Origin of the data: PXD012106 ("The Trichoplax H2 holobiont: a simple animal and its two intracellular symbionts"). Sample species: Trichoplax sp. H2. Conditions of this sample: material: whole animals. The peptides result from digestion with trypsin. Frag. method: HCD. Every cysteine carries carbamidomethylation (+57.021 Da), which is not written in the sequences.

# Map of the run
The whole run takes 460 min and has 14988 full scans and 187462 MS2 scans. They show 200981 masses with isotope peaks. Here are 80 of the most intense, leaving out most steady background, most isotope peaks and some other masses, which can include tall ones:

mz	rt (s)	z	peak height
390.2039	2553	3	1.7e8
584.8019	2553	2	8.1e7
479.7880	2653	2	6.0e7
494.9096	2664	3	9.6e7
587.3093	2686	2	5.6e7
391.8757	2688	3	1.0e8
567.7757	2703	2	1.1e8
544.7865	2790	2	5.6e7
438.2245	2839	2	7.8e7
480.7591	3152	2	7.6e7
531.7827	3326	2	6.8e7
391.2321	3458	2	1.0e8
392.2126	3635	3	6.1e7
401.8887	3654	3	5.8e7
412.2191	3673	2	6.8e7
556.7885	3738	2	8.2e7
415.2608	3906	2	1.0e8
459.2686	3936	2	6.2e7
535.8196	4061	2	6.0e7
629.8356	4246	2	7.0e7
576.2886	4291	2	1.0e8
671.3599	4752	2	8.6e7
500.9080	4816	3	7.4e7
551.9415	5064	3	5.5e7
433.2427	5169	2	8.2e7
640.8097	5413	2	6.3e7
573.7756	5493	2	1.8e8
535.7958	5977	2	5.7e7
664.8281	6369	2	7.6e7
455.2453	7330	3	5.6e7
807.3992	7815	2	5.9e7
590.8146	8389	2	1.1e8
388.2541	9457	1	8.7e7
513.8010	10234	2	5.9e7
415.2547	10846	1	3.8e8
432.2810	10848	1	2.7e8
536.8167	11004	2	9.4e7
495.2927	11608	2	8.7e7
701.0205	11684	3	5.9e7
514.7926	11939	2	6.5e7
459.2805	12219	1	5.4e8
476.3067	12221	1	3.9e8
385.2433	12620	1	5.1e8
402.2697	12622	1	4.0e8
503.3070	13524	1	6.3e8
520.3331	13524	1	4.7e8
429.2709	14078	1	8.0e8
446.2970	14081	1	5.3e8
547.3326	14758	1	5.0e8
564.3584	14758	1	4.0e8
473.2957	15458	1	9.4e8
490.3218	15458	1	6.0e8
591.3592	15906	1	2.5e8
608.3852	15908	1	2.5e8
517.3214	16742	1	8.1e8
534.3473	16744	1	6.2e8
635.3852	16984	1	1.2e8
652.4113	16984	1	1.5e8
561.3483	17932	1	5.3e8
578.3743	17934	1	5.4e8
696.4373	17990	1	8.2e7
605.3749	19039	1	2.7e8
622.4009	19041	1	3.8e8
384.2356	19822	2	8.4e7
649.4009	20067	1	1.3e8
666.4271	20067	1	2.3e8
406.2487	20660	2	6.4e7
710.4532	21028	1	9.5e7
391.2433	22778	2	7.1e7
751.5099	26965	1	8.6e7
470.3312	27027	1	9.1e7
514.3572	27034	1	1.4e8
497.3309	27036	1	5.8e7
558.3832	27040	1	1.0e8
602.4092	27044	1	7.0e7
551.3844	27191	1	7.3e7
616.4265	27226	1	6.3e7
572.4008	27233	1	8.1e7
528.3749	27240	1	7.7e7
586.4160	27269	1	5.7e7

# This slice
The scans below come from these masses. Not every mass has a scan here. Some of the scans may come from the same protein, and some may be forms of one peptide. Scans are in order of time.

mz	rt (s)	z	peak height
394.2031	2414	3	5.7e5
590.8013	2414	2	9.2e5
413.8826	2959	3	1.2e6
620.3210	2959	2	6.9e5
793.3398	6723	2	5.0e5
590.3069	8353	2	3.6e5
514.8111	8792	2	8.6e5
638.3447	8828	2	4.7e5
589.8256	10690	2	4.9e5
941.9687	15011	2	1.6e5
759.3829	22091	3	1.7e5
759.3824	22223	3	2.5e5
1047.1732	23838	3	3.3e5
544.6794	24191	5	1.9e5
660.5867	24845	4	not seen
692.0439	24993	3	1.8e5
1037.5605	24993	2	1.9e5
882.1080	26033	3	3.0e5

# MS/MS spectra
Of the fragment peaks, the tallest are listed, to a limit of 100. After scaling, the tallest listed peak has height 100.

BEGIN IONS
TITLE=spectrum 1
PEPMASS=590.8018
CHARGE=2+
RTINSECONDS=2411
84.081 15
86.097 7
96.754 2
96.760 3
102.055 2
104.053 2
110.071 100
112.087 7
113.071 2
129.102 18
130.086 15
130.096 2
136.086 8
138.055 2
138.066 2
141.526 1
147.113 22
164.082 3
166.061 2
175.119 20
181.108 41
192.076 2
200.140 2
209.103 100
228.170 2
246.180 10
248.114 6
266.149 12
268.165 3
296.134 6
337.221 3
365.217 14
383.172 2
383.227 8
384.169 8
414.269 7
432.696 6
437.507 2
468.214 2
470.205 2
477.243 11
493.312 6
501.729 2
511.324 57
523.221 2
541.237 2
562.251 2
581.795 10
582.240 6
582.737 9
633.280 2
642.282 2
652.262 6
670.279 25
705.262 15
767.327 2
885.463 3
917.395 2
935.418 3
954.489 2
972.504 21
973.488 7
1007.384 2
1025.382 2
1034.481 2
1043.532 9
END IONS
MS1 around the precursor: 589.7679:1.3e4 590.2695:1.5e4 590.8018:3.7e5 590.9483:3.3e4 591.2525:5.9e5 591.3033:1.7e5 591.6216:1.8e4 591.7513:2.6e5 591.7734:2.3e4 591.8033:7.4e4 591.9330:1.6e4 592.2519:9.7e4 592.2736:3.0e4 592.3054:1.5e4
Peptide: HASSSAEPPAVK
Est. probability: 99%
Not ruled out: none close
Peak assignments: 84.081 [Imm-K-17], 102.055 [Imm-E], 110.071 [Imm-H], 129.102 [y1-18], 130.086 [y1-17], 147.113 [y1], 181.108 [a2], 209.103 [b2], 228.170 [y2-18], 246.180 [y2], 266.149 [internal PPA], 268.165 [internal PAV], 296.134 [b3], 365.217 [internal PPAV], 383.172 [b4], 384.169 [b8^2], 414.269 [y4], 432.696 [b9^2], 468.214 [b10^2], 470.205 [b5], 511.324 [y5], 523.221 [b6-18], 541.237 [b6], 581.795 [precursor-18^2], 642.282 [a7], 652.262 [b7-18], 670.279 [b7], 767.327 [b8], 885.463 [y9], 917.395 [b10-18], 935.418 [b10], 954.489 [y10-18], 972.504 [y10], 1034.481 [b11], 1043.532 [y11]

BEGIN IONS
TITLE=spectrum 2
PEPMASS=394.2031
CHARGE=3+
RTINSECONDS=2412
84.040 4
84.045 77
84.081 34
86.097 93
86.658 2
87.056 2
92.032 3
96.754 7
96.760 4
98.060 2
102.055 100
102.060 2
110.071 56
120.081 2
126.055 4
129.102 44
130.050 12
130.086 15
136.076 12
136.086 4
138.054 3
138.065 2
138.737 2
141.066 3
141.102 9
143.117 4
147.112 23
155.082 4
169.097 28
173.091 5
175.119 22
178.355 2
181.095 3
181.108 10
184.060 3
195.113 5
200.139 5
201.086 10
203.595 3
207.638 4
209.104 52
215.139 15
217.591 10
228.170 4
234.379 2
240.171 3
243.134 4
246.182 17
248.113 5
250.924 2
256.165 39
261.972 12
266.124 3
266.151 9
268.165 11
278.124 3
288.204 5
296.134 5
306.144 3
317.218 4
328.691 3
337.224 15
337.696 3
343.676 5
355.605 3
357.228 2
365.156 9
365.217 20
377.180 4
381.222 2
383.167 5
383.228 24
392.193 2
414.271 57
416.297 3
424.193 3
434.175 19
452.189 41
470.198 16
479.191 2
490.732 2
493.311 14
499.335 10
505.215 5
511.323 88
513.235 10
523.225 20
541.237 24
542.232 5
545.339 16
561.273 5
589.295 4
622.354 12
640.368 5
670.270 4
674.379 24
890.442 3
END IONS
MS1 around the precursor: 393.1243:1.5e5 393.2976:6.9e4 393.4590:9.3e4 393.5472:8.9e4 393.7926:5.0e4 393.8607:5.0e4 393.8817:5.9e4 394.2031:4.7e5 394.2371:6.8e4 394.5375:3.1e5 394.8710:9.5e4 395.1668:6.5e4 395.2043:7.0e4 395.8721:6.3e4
The same neutral mass as scan 1, at another charge and at about the same time. Shared peaks include scan 1's b3, b4, b5, b6, y1, y2, y4 and y5.
Peptide: HASSSAEPPAVK
Est. probability: 99%
Not ruled out: none close
Peak assignments: 84.045 [Imm-E-18], 84.081 [Imm-K-17], 102.055 [Imm-E], 110.071 [Imm-H], 129.102 [y1-18], 130.086 [y1-17], 147.112 [y1], 181.108 [a2], 207.638 [y4^2], 209.104 [b2], 228.170 [y2-18], 246.182 [y2], 256.165 [y5^2], 266.151 [internal PPA], 268.165 [internal PAV], 278.124 [b3-18], 296.134 [b3], 317.218 [y3], 365.156 [b4-18], 365.217 [internal PPAV], 383.167 [b4], 414.271 [y4], 452.189 [b5-18], 470.198 [b5], 511.323 [y5], 523.225 [b6-18], 541.237 [b6], 622.354 [y6-18], 640.368 [y6]

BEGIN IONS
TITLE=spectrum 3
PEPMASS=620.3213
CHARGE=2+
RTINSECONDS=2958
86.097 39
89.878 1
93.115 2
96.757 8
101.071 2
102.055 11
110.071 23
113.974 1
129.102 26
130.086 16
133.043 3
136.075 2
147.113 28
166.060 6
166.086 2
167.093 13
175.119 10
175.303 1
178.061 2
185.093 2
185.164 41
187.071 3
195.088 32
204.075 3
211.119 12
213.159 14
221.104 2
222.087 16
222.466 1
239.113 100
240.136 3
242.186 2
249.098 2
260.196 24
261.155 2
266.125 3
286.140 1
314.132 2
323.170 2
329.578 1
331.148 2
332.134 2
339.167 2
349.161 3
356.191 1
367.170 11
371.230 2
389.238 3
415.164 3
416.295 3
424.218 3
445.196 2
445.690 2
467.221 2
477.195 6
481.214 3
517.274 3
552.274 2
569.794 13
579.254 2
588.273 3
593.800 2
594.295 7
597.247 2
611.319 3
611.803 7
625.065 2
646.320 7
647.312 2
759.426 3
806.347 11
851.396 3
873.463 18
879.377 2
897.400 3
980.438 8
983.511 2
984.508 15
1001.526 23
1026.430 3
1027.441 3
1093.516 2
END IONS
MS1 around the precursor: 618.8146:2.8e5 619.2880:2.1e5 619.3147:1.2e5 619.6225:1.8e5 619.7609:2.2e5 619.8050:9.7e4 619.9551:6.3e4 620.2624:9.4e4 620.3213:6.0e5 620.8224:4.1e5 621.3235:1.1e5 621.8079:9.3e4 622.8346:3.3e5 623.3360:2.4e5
Peptide: THQNLQEEIK
Est. probability: 99%
Not ruled out: none close
Peak assignments: 86.097 [Imm-L/I], 101.071 [Imm-Q], 102.055 [Imm-E], 110.071 [Imm-H], 129.102 [y1-18], 130.086 [y1-17], 147.113 [y1], 211.119 [a2], 221.104 [b2-18], 239.113 [b2], 242.186 [y2-18], 260.196 [y2], 266.125 [internal HQ], 349.161 [b3-18], 356.191 [internal QNL], 367.170 [b3], 371.230 [y3-18], 389.238 [y3], 481.214 [b4], 569.794 [y9^2], 594.295 [b5], 611.319 [precursor-18^2], 611.803 [precursor-17^2], 759.426 [y6], 851.396 [b7], 873.463 [y7], 980.438 [b8], 983.511 [y8-18], 1001.526 [y8], 1093.516 [b9]

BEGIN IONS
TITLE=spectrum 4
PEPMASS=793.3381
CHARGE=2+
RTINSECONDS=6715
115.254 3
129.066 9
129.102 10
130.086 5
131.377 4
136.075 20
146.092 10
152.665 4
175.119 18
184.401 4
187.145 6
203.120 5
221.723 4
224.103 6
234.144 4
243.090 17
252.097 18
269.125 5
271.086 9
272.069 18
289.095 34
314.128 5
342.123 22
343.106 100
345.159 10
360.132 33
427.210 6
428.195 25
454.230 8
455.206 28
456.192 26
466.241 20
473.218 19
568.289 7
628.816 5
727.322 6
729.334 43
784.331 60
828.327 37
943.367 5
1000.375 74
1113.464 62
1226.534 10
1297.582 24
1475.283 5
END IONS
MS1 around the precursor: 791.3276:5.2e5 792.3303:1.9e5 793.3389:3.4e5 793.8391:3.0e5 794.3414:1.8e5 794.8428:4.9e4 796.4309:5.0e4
Peptide: QCAIIGDCSDYQR
Est. probability: 99%
Not ruled out: none close
Peak assignments: 136.075 [Imm-Y], 175.119 [y1], 271.086 [b2-18], 272.069 [b2-17], 289.095 [b2], 342.123 [b3-18], 343.106 [b3-17], 345.159 [internal CAI], 360.132 [b3], 455.206 [b4-18], 456.192 [b4-17], 466.241 [y3], 473.218 [b4], 568.289 [b5-18], 784.331 [precursor-18^2], 828.327 [y6], 943.367 [y7], 1000.375 [y8], 1113.464 [y9], 1226.534 [y10], 1297.582 [y11]

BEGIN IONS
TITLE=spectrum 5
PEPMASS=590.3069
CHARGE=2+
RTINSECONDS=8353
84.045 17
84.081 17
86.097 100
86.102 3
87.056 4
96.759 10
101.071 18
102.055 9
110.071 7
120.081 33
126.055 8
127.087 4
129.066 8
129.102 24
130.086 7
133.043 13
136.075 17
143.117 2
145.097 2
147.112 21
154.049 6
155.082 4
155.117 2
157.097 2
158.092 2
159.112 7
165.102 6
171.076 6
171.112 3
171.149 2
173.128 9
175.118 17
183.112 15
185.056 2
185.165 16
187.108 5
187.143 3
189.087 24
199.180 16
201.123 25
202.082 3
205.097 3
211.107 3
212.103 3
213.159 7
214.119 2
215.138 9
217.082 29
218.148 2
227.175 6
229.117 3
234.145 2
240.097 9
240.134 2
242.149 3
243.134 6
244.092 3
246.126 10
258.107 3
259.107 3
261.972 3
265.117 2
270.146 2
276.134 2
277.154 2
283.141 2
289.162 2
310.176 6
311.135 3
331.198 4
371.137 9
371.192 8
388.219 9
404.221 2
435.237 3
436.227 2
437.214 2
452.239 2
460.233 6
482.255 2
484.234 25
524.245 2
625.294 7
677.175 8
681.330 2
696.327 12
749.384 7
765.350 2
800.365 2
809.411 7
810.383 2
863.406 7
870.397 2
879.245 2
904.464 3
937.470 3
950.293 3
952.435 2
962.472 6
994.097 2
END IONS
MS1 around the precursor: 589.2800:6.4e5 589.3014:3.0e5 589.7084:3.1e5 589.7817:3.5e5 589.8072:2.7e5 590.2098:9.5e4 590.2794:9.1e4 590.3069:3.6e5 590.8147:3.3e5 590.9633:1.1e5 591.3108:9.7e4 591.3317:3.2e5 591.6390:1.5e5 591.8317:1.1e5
Peptide: LEQLATSFDR
Est. probability: 90%
Not ruled out: none close
Peak assignments: 84.045 [Imm-E-18], 86.097 [Imm-L/I], 101.071 [Imm-Q], 102.055 [Imm-E], 120.081 [Imm-F], 158.092 [y1-17], 175.118 [y1], 215.138 [a2], 243.134 [b2], 371.192 [b3], 437.214 [y3], 460.233 [y8-18^2], 524.245 [y4], 625.294 [y5], 696.327 [y6], 809.411 [y7], 937.470 [y8]

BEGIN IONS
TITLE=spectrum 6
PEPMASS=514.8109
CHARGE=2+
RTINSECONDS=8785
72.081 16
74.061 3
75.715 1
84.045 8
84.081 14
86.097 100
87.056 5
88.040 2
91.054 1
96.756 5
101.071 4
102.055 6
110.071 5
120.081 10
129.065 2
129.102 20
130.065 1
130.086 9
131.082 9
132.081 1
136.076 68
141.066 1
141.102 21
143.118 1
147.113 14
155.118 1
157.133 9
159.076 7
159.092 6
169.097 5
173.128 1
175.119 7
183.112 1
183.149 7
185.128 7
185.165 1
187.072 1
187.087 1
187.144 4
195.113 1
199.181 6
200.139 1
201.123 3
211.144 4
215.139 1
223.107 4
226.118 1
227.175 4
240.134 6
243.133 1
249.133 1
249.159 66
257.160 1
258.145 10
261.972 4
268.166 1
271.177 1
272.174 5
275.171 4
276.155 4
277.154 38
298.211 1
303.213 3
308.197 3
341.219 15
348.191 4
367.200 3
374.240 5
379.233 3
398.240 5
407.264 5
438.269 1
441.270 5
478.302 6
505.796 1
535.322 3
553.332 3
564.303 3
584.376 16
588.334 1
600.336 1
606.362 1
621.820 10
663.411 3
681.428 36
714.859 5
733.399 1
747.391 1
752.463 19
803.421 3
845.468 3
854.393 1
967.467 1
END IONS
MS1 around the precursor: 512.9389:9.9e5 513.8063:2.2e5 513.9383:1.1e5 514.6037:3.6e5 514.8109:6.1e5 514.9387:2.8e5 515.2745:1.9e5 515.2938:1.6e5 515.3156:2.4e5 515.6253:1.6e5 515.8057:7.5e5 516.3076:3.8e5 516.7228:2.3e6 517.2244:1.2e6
Peptide: YLAPPLVQK
Est. probability: 98%
Not ruled out: none close
Peak assignments: 72.081 [Imm-V], 84.045 [Imm-Q-17], 84.081 [Imm-K-17], 86.097 [Imm-L/I], 101.071 [Imm-Q], 129.102 [y1-18], 130.086 [y1-17], 136.076 [Imm-Y], 141.102 [internal AP-28], 147.113 [y1], 157.133 [internal LA-28], 169.097 [internal AP], 183.149 [internal PL-28], 185.128 [internal LA], 195.113 [internal PP], 211.144 [internal PL], 249.159 [a2], 257.160 [y2-18], 258.145 [y2-17], 275.171 [y2], 277.154 [b2], 308.197 [internal PPL], 341.219 [y6^2], 348.191 [b3], 374.240 [y3], 379.233 [internal LAPP], 407.264 [internal PPLV], 438.269 [internal PLVQ], 535.322 [internal PPLVQ], 584.376 [y5], 681.428 [y6], 752.463 [y7]

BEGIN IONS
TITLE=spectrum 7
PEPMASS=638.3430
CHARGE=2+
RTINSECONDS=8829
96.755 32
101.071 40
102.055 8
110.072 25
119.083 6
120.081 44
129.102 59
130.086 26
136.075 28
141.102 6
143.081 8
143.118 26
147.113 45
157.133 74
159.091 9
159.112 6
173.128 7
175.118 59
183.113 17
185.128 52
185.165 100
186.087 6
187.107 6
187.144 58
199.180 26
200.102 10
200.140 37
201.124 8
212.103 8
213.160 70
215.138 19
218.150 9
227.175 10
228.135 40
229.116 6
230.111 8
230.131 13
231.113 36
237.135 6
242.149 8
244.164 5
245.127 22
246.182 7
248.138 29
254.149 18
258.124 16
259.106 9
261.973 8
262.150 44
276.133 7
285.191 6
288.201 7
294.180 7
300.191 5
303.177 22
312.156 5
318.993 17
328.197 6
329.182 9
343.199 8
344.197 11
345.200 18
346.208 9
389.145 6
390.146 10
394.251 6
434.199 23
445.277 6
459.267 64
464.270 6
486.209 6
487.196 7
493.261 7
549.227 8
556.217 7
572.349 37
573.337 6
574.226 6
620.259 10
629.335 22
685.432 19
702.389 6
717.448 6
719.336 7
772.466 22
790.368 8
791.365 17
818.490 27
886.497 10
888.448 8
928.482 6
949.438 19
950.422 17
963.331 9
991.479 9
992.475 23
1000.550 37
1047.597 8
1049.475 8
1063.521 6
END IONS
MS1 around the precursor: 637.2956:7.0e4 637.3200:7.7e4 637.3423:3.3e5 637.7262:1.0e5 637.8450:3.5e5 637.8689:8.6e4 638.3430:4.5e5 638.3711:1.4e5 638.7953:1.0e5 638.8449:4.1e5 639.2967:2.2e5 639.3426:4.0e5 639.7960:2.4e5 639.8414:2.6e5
Peptide: QFNNSLLGVQR
Est. probability: 99%
Not ruled out: none close
Peak assignments: 101.071 [a1], 120.081 [Imm-F], 175.118 [y1], 248.138 [a2], 258.124 [b2-18], 259.106 [b2-17], 276.133 [b2], 303.177 [y2], 459.267 [y4], 486.209 [b4-18], 487.196 [b4-17], 572.349 [y5], 574.226 [b5-17], 629.335 [precursor-18^2], 685.432 [y6], 772.466 [y7], 1000.550 [y9]

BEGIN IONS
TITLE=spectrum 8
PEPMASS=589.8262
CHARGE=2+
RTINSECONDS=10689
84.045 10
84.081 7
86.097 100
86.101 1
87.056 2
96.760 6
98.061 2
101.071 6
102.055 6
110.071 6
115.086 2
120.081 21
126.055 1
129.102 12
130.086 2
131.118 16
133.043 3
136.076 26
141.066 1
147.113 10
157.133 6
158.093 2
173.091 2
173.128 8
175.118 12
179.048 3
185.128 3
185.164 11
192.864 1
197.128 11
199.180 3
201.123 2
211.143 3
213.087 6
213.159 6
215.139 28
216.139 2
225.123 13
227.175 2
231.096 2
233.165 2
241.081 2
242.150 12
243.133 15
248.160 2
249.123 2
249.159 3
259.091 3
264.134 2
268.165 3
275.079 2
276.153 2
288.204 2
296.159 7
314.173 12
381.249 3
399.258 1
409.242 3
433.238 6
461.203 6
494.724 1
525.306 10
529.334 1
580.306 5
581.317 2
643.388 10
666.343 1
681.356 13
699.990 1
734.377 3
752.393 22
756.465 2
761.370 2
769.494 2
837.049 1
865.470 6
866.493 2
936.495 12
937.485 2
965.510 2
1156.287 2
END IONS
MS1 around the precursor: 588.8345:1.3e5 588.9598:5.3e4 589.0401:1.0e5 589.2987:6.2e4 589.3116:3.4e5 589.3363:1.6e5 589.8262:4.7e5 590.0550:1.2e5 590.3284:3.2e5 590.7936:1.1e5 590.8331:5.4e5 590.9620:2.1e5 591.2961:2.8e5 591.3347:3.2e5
Peptide: ELALATFGQTK
Est. probability: 99%
Not ruled out: none close
Peak assignments: 84.045 [Imm-E-18], 84.081 [Imm-K-17], 86.097 [Imm-L/I], 101.071 [Imm-Q], 102.055 [a1], 120.081 [Imm-F], 129.102 [y1-18], 130.086 [y1-17], 147.113 [y1], 157.133 [internal LA-28], 173.091 [internal AT], 185.128 [internal LA], 215.139 [a2], 225.123 [b2-18], 243.133 [b2], 248.160 [y2], 249.123 [internal TF], 296.159 [b3-18], 314.173 [b3], 409.242 [b4-18], 433.238 [y4], 525.306 [y10^2], 580.306 [y5], 581.317 [precursor-17^2], 681.356 [y6], 734.377 [y7-18], 752.393 [y7], 865.470 [y8]

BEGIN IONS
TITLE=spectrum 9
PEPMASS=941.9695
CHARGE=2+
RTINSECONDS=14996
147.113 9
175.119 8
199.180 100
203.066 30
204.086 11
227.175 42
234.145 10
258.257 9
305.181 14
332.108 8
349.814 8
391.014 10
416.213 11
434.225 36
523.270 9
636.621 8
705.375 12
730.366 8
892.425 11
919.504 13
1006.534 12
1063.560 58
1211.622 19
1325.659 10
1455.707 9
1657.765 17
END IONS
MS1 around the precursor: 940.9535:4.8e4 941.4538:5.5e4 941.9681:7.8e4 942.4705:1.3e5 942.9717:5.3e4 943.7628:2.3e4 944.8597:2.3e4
Peptide: LISDEDFGSTLTAVEASK
Est. probability: 99%
Not ruled out: none close
Peak assignments: 147.113 [y1], 199.180 [a2], 203.066 [internal SD], 227.175 [b2], 234.145 [y2], 305.181 [y3], 332.108 [internal SDE], 416.213 [y4-18], 434.225 [y4], 705.375 [y7], 919.504 [y9], 1006.534 [y10], 1063.560 [y11], 1325.659 [y13]

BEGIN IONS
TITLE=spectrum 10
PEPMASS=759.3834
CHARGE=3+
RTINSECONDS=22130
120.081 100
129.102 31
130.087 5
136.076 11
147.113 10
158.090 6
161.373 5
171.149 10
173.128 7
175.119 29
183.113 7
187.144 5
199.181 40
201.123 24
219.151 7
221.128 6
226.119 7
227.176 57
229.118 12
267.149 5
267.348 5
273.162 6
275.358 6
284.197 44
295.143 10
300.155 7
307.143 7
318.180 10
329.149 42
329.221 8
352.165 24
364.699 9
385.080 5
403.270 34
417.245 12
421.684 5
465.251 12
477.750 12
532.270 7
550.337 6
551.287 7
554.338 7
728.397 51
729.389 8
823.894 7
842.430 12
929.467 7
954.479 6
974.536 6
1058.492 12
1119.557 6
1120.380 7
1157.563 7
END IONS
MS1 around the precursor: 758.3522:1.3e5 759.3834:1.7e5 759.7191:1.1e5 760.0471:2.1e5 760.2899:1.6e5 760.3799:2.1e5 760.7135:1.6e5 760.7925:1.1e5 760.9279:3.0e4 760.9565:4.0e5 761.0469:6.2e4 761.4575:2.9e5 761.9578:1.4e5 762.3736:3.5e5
Peptide: NKTEVDAITFVESNPVDLER
Est. probability: 90%
Not ruled out: none close
Peak assignments: 120.081 [Imm-F], 158.090 [y1-17], 175.119 [y1], 226.119 [b2-17], 300.155 [internal DAI], 364.699 [y6^2], 417.245 [y3], 477.750 [b9-18^2], 532.270 [y4], 551.287 [b10-18^2], 728.397 [y6], 842.430 [y7], 929.467 [y8], 954.479 [b9-18], 1058.492 [y9], 1119.557 [b10], 1157.563 [y10]

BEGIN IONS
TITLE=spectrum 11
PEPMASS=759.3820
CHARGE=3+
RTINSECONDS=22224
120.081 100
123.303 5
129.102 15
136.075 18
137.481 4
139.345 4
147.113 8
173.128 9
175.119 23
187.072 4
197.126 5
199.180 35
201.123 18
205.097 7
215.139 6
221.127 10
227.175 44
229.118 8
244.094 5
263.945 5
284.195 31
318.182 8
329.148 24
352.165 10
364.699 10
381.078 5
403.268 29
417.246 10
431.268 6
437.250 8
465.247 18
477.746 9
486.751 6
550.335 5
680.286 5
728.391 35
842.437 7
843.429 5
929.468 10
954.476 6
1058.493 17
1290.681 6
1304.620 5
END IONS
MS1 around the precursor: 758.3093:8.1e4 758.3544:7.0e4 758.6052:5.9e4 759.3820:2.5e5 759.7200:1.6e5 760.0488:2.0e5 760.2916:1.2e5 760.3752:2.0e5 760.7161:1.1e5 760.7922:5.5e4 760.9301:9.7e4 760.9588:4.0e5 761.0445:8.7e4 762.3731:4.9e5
The same precursor as scan 10, but 2 min later. The peaks in common include that scan's y1, y3, y6, y6^2, y7 and y8.
Peptide: NKTEVDAITFVESNPVDLER
Est. probability: 90%
Not ruled out: none close
Peak assignments: 120.081 [Imm-F], 175.119 [y1], 187.072 [internal DA], 197.126 [internal PV], 201.123 [internal EV-28], 215.139 [internal IT], 229.118 [internal EV], 364.699 [y6^2], 417.246 [y3], 477.746 [b9-18^2], 486.751 [b9^2], 728.391 [y6], 842.437 [y7], 929.468 [y8], 954.476 [b9-18]

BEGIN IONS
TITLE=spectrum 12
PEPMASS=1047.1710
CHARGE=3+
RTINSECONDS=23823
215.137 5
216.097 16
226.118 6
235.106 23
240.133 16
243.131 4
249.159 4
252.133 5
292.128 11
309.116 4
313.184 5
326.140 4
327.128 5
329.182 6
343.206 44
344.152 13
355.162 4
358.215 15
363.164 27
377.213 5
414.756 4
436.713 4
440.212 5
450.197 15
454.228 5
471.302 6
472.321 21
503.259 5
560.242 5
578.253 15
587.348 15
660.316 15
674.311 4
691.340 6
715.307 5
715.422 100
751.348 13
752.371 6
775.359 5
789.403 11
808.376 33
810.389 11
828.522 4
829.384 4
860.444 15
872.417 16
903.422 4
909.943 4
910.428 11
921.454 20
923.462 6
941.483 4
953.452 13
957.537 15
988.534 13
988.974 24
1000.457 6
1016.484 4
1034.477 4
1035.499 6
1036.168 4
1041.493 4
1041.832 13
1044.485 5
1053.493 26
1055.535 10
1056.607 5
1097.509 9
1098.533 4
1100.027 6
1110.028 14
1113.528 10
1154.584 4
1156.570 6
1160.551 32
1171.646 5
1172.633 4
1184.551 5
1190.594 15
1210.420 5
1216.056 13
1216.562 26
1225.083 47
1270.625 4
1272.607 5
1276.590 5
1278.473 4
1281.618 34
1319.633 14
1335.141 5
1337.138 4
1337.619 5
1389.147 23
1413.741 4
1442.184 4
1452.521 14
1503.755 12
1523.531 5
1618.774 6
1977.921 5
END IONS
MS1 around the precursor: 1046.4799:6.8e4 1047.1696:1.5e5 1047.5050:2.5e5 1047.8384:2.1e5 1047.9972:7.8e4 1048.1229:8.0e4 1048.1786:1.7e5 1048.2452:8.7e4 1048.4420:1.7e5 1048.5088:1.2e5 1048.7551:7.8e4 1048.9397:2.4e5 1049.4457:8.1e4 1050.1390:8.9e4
Peptide: AYQSQIETLEASAEDLAESDKASDDVVVR
Est. probability: 99%
Not ruled out: none close
Peak assignments: 215.137 [internal TL], 216.097 [internal QS], 235.106 [b2], 243.131 [internal IE], 292.128 [internal YQ], 329.182 [internal SQI], 344.152 [internal QSQ], 363.164 [b3], 450.197 [b4], 472.321 [y4], 560.242 [b5-18], 578.253 [b5], 587.348 [y5], 660.316 [y12^2], 674.311 [b6-17], 691.340 [b6], 752.371 [y14^2], 789.403 [y7], 860.444 [y8], 903.422 [b8-18], 909.943 [y17^2], 953.452 [y18^2], 988.534 [y9], 988.974 [y19^2], 1016.484 [b9-18], 1041.493 [precursor-17^3], 1041.832 [precursor-17^3 isotope], 1044.485 [y20-18^2], 1053.493 [y20^2], 1110.028 [y21^2], 1160.551 [y22^2], 1190.594 [y11], 1216.056 [y23-18^2], 1216.562 [b11-18], 1225.083 [y23^2], 1272.607 [y24-18^2], 1281.618 [y24^2], 1319.633 [y12], 1337.138 [y25-17^2], 1389.147 [y26^2], 1503.755 [y14], 1618.774 [y15]

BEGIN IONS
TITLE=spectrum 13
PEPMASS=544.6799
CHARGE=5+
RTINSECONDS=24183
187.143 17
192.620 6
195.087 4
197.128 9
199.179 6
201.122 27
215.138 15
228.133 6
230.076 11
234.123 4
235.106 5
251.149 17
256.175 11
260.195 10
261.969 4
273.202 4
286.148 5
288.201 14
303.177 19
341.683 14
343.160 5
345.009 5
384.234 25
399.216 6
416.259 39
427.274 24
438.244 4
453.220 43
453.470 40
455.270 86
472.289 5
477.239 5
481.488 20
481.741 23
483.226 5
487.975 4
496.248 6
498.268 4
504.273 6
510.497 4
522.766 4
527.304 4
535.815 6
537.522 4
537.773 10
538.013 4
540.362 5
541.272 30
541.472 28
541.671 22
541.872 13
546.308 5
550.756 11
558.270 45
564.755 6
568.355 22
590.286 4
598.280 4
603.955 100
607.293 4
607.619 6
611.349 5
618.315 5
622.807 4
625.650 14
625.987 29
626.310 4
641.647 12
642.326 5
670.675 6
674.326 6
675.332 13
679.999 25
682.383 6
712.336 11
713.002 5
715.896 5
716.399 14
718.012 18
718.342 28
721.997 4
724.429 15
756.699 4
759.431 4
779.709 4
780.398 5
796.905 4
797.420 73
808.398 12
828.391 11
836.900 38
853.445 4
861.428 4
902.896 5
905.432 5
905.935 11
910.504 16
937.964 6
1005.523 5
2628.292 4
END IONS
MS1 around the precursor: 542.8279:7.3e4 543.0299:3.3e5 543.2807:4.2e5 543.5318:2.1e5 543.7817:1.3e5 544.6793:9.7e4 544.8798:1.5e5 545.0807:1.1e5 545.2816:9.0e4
Peptide: RVQALNDLHGELERENYHEIQR
Est. probability: 99%
Not ruled out: none close
Peak assignments: 192.620 [b3^2], 195.087 [internal HG], 228.133 [internal VQ], 230.076 [internal ND], 251.149 [internal LH], 256.175 [b2], 286.148 [y2-17], 303.177 [y2], 341.683 [y5^2], 343.160 [internal LND], 384.234 [b3], 399.216 [b7^2], 416.259 [y3], 427.274 [a4], 438.244 [b4-17], 455.270 [b4], 496.248 [y11^3], 540.362 [a5], 541.272 [precursor-17^5], 541.472 [precursor-17^5 isotope], 541.671 [precursor-17^5 2nd isotope], 541.872 [precursor-17^5 3rd isotope], 558.270 [y13^3], 568.355 [b5], 603.955 [y14^3], 622.807 [y9^2], 625.650 [b16^3], 625.987 [b16^3 isotope], 641.647 [y15^3], 679.999 [b17^3], 718.012 [y17^3], 718.342 [y17^3 isotope], 780.398 [b7-17], 797.420 [b7], 808.398 [y12^2], 828.391 [y6-17], 836.900 [y13^2], 905.432 [y14^2], 905.935 [y14^2 isotope], 910.504 [b8], 937.964 [b16^2]

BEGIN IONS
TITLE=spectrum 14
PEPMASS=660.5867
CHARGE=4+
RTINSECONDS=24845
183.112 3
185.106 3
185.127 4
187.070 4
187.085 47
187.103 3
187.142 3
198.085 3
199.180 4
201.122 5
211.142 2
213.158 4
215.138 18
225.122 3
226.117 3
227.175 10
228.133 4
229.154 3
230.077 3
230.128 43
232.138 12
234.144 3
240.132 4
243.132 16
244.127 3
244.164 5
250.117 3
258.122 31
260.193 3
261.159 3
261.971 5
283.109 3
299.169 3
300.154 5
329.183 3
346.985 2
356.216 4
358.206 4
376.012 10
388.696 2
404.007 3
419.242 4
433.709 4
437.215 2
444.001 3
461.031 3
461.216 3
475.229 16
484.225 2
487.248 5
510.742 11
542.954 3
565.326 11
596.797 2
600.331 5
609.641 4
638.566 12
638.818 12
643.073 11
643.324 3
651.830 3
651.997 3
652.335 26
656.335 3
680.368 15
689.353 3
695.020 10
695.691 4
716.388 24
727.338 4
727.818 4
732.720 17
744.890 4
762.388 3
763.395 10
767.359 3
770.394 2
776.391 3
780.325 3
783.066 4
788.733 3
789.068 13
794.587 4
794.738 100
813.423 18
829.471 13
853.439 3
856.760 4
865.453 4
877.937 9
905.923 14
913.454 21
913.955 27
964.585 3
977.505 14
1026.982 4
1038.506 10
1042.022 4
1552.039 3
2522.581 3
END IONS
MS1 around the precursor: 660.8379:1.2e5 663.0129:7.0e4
Peptide: AWGELEKAEHETELALRQEIMR
Est. probability: 99%
Not ruled out: none close
Peak assignments: 230.128 [a2], 258.122 [b2], 300.154 [internal GEL], 419.242 [y3], 461.216 [b12^3], 565.326 [y9^2], 651.997 [y16^3], 656.335 [precursor-17^4], 680.368 [y11^2], 695.020 [y17^3], 732.720 [y18^3], 744.890 [y12^2], 794.738 [y20^3], 813.423 [y13^2], 856.760 [y21^3], 877.937 [y14^2], 913.454 [y15^2], 913.955 [y15^2 isotope], 977.505 [y16^2], 1042.022 [y17^2]
Likely interfering peptide: GITWGPDTLFQYLENPK/3 at m/z 660.34, with 244.164 [y2], 358.206 [y3], 487.248 [y4], 600.331 [y5], 727.338 [b7], 763.395 [y6]

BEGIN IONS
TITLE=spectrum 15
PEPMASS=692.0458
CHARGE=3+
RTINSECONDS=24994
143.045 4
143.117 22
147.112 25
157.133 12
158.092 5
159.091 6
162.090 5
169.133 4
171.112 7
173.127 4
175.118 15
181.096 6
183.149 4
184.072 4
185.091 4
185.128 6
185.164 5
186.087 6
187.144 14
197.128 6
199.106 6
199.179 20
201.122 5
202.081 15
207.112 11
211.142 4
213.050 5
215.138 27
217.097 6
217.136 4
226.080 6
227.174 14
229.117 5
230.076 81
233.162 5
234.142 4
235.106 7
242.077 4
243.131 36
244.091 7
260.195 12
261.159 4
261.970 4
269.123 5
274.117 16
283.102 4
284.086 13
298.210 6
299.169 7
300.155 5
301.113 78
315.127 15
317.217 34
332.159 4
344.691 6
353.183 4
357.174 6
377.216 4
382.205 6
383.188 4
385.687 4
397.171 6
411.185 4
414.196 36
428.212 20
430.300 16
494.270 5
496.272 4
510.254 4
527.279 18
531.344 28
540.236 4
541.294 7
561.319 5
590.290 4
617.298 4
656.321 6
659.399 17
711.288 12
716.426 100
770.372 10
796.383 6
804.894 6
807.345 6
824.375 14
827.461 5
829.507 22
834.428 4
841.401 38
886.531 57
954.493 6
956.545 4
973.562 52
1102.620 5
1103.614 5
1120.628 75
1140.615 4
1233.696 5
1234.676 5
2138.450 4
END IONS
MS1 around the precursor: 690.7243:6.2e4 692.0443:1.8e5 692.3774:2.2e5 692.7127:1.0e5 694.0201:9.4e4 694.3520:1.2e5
Peptide: NDALIENAIFSGIGQTLGLK
Est. probability: 99%
Not ruled out: none close
Peak assignments: 143.117 [internal GI-28], 147.112 [y1], 157.133 [internal AL-28], 158.092 [internal NA-28], 171.112 [internal GI], 185.128 [internal AL], 186.087 [internal NA], 187.144 [internal TL-28], 197.128 [internal TL-18], 199.179 [internal LI-28], 202.081 [a2], 207.112 [internal FS-28], 213.050 [b2-17], 215.138 [internal TL], 217.097 [internal FS-18], 226.080 [internal EN-18], 227.174 [internal LI], 230.076 [b2], 233.162 [internal IF-28], 235.106 [internal FS], 243.131 [internal IE], 244.091 [internal EN], 260.195 [y2], 261.159 [internal IF], 283.102 [b3-18], 284.086 [b3-17], 298.210 [internal ALI], 299.169 [internal NAI], 300.155 [internal DAL], 301.113 [b3], 315.127 [internal ENA], 317.217 [y3], 357.174 [internal IEN], 397.171 [b4-17], 414.196 [b4], 428.212 [internal IENA], 430.300 [y4], 510.254 [b5-17], 527.279 [b5], 531.344 [y5], 656.321 [b6], 659.399 [y6], 716.426 [y7], 824.375 [b8-17], 829.507 [y8], 841.401 [b8], 886.531 [y9], 973.562 [y10], 1102.620 [y11-18], 1103.614 [y11-18 isotope], 1120.628 [y11]

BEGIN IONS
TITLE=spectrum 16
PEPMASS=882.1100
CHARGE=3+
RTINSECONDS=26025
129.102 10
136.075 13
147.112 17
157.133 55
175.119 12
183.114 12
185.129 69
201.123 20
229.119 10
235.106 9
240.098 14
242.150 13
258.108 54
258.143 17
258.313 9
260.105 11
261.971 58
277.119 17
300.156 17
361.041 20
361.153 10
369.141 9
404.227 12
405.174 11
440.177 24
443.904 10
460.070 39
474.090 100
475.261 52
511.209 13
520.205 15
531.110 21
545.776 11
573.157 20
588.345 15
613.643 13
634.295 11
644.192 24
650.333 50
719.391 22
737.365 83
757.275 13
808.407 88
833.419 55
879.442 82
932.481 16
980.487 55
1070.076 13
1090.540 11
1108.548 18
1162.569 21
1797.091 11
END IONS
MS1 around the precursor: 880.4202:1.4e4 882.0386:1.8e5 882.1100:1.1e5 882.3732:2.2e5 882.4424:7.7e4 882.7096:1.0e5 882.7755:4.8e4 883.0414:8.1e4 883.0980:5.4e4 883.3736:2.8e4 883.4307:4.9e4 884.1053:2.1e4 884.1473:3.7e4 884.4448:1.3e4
Peptide: EVNDAVEEIQEIITEVNMLAQTR
Est. probability: 90%
Not ruled out: none close
Peak assignments: 175.119 [y1], 201.123 [a2], 229.119 [b2], 404.227 [y3], 440.177 [b4-18], 475.261 [y4], 511.209 [b5-18], 588.345 [y5], 719.391 [y6], 833.419 [y7], 932.481 [y8], 1162.569 [y10]

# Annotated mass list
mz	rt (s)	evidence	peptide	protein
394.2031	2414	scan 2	HASSSAEPPAVK	Photolyase/cryptochrome alpha/beta domain-containing protein (B3RK18)
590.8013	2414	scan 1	HASSSAEPPAVK	Photolyase/cryptochrome alpha/beta domain-containing protein (B3RK18)
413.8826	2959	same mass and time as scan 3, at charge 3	THQNLQEEIK	Calponin-homology (CH) domain-containing protein (B3SAU1)
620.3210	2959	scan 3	THQNLQEEIK	Calponin-homology (CH) domain-containing protein (B3SAU1)
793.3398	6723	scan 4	QCAIIGDCSDYQR	a variant or close relative of Calponin-homology (CH) domain-containing protein (B3SAU1)
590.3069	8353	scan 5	LEQLATSFDR	Calponin-homology (CH) domain-containing protein (B3SAU1)
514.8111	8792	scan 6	YLAPPLVQK	AB hydrolase-1 domain-containing protein (B3SCG3)
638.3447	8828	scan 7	QFNNSLLGVQR	Calponin-homology (CH) domain-containing protein (B3SAU1)
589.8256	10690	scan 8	ELALATFGQTK	Photolyase/cryptochrome alpha/beta domain-containing protein (B3RK18)
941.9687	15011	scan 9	LISDEDFGSTLTAVEASK	Calponin-homology (CH) domain-containing protein (B3SAU1)
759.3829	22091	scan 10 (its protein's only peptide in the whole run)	NKTEVDAITFVESNPVDLER	Phosphatidic acid phosphatase type 2/haloperoxidase domain-containing protein (B3S2K5) (rests on one peptide)
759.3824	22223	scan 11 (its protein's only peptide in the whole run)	NKTEVDAITFVESNPVDLER	Phosphatidic acid phosphatase type 2/haloperoxidase domain-containing protein (B3S2K5) (rests on one peptide)
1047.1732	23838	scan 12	AYQSQIETLEASAEDLAESDKASDDVVVR	a variant or close relative of Calponin-homology (CH) domain-containing protein (B3SAU1)
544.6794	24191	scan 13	RVQALNDLHGELERENYHEIQR	Calponin-homology (CH) domain-containing protein (B3SAU1)
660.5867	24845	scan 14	AWGELEKAEHETELALRQEIMR	Calponin-homology (CH) domain-containing protein (B3SAU1)
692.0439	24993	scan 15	NDALIENAIFSGIGQTLGLK	AB hydrolase-1 domain-containing protein (B3SCG3)
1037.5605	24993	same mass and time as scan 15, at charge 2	NDALIENAIFSGIGQTLGLK	AB hydrolase-1 domain-containing protein (B3SCG3)
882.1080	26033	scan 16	EVNDAVEEIQEIITEVNMLAQTR	Calponin-homology (CH) domain-containing protein (B3SAU1)

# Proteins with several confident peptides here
- Scans 1, 2 and 8: 2 peptides of Photolyase/cryptochrome alpha/beta domain-containing protein (TRIADDRAFT_18352, B3RK18, Trichoplax adhaerens). These scans cover residues 266-277 and 476-486 of its 503 residues.
- Scans 3, 4, 5, 7, 9, 12, 13, 14 and 16: 9 peptides of Calponin-homology (CH) domain-containing protein (TRIADDRAFT_61380, B3SAU1, Trichoplax adhaerens) or of its close relatives.
- Scans 6 and 15: 2 peptides of AB hydrolase-1 domain-containing protein (TRIADDRAFT_61960, B3SCG3, Trichoplax adhaerens). These scans cover residues 71-79 and 246-265 of its 330 residues.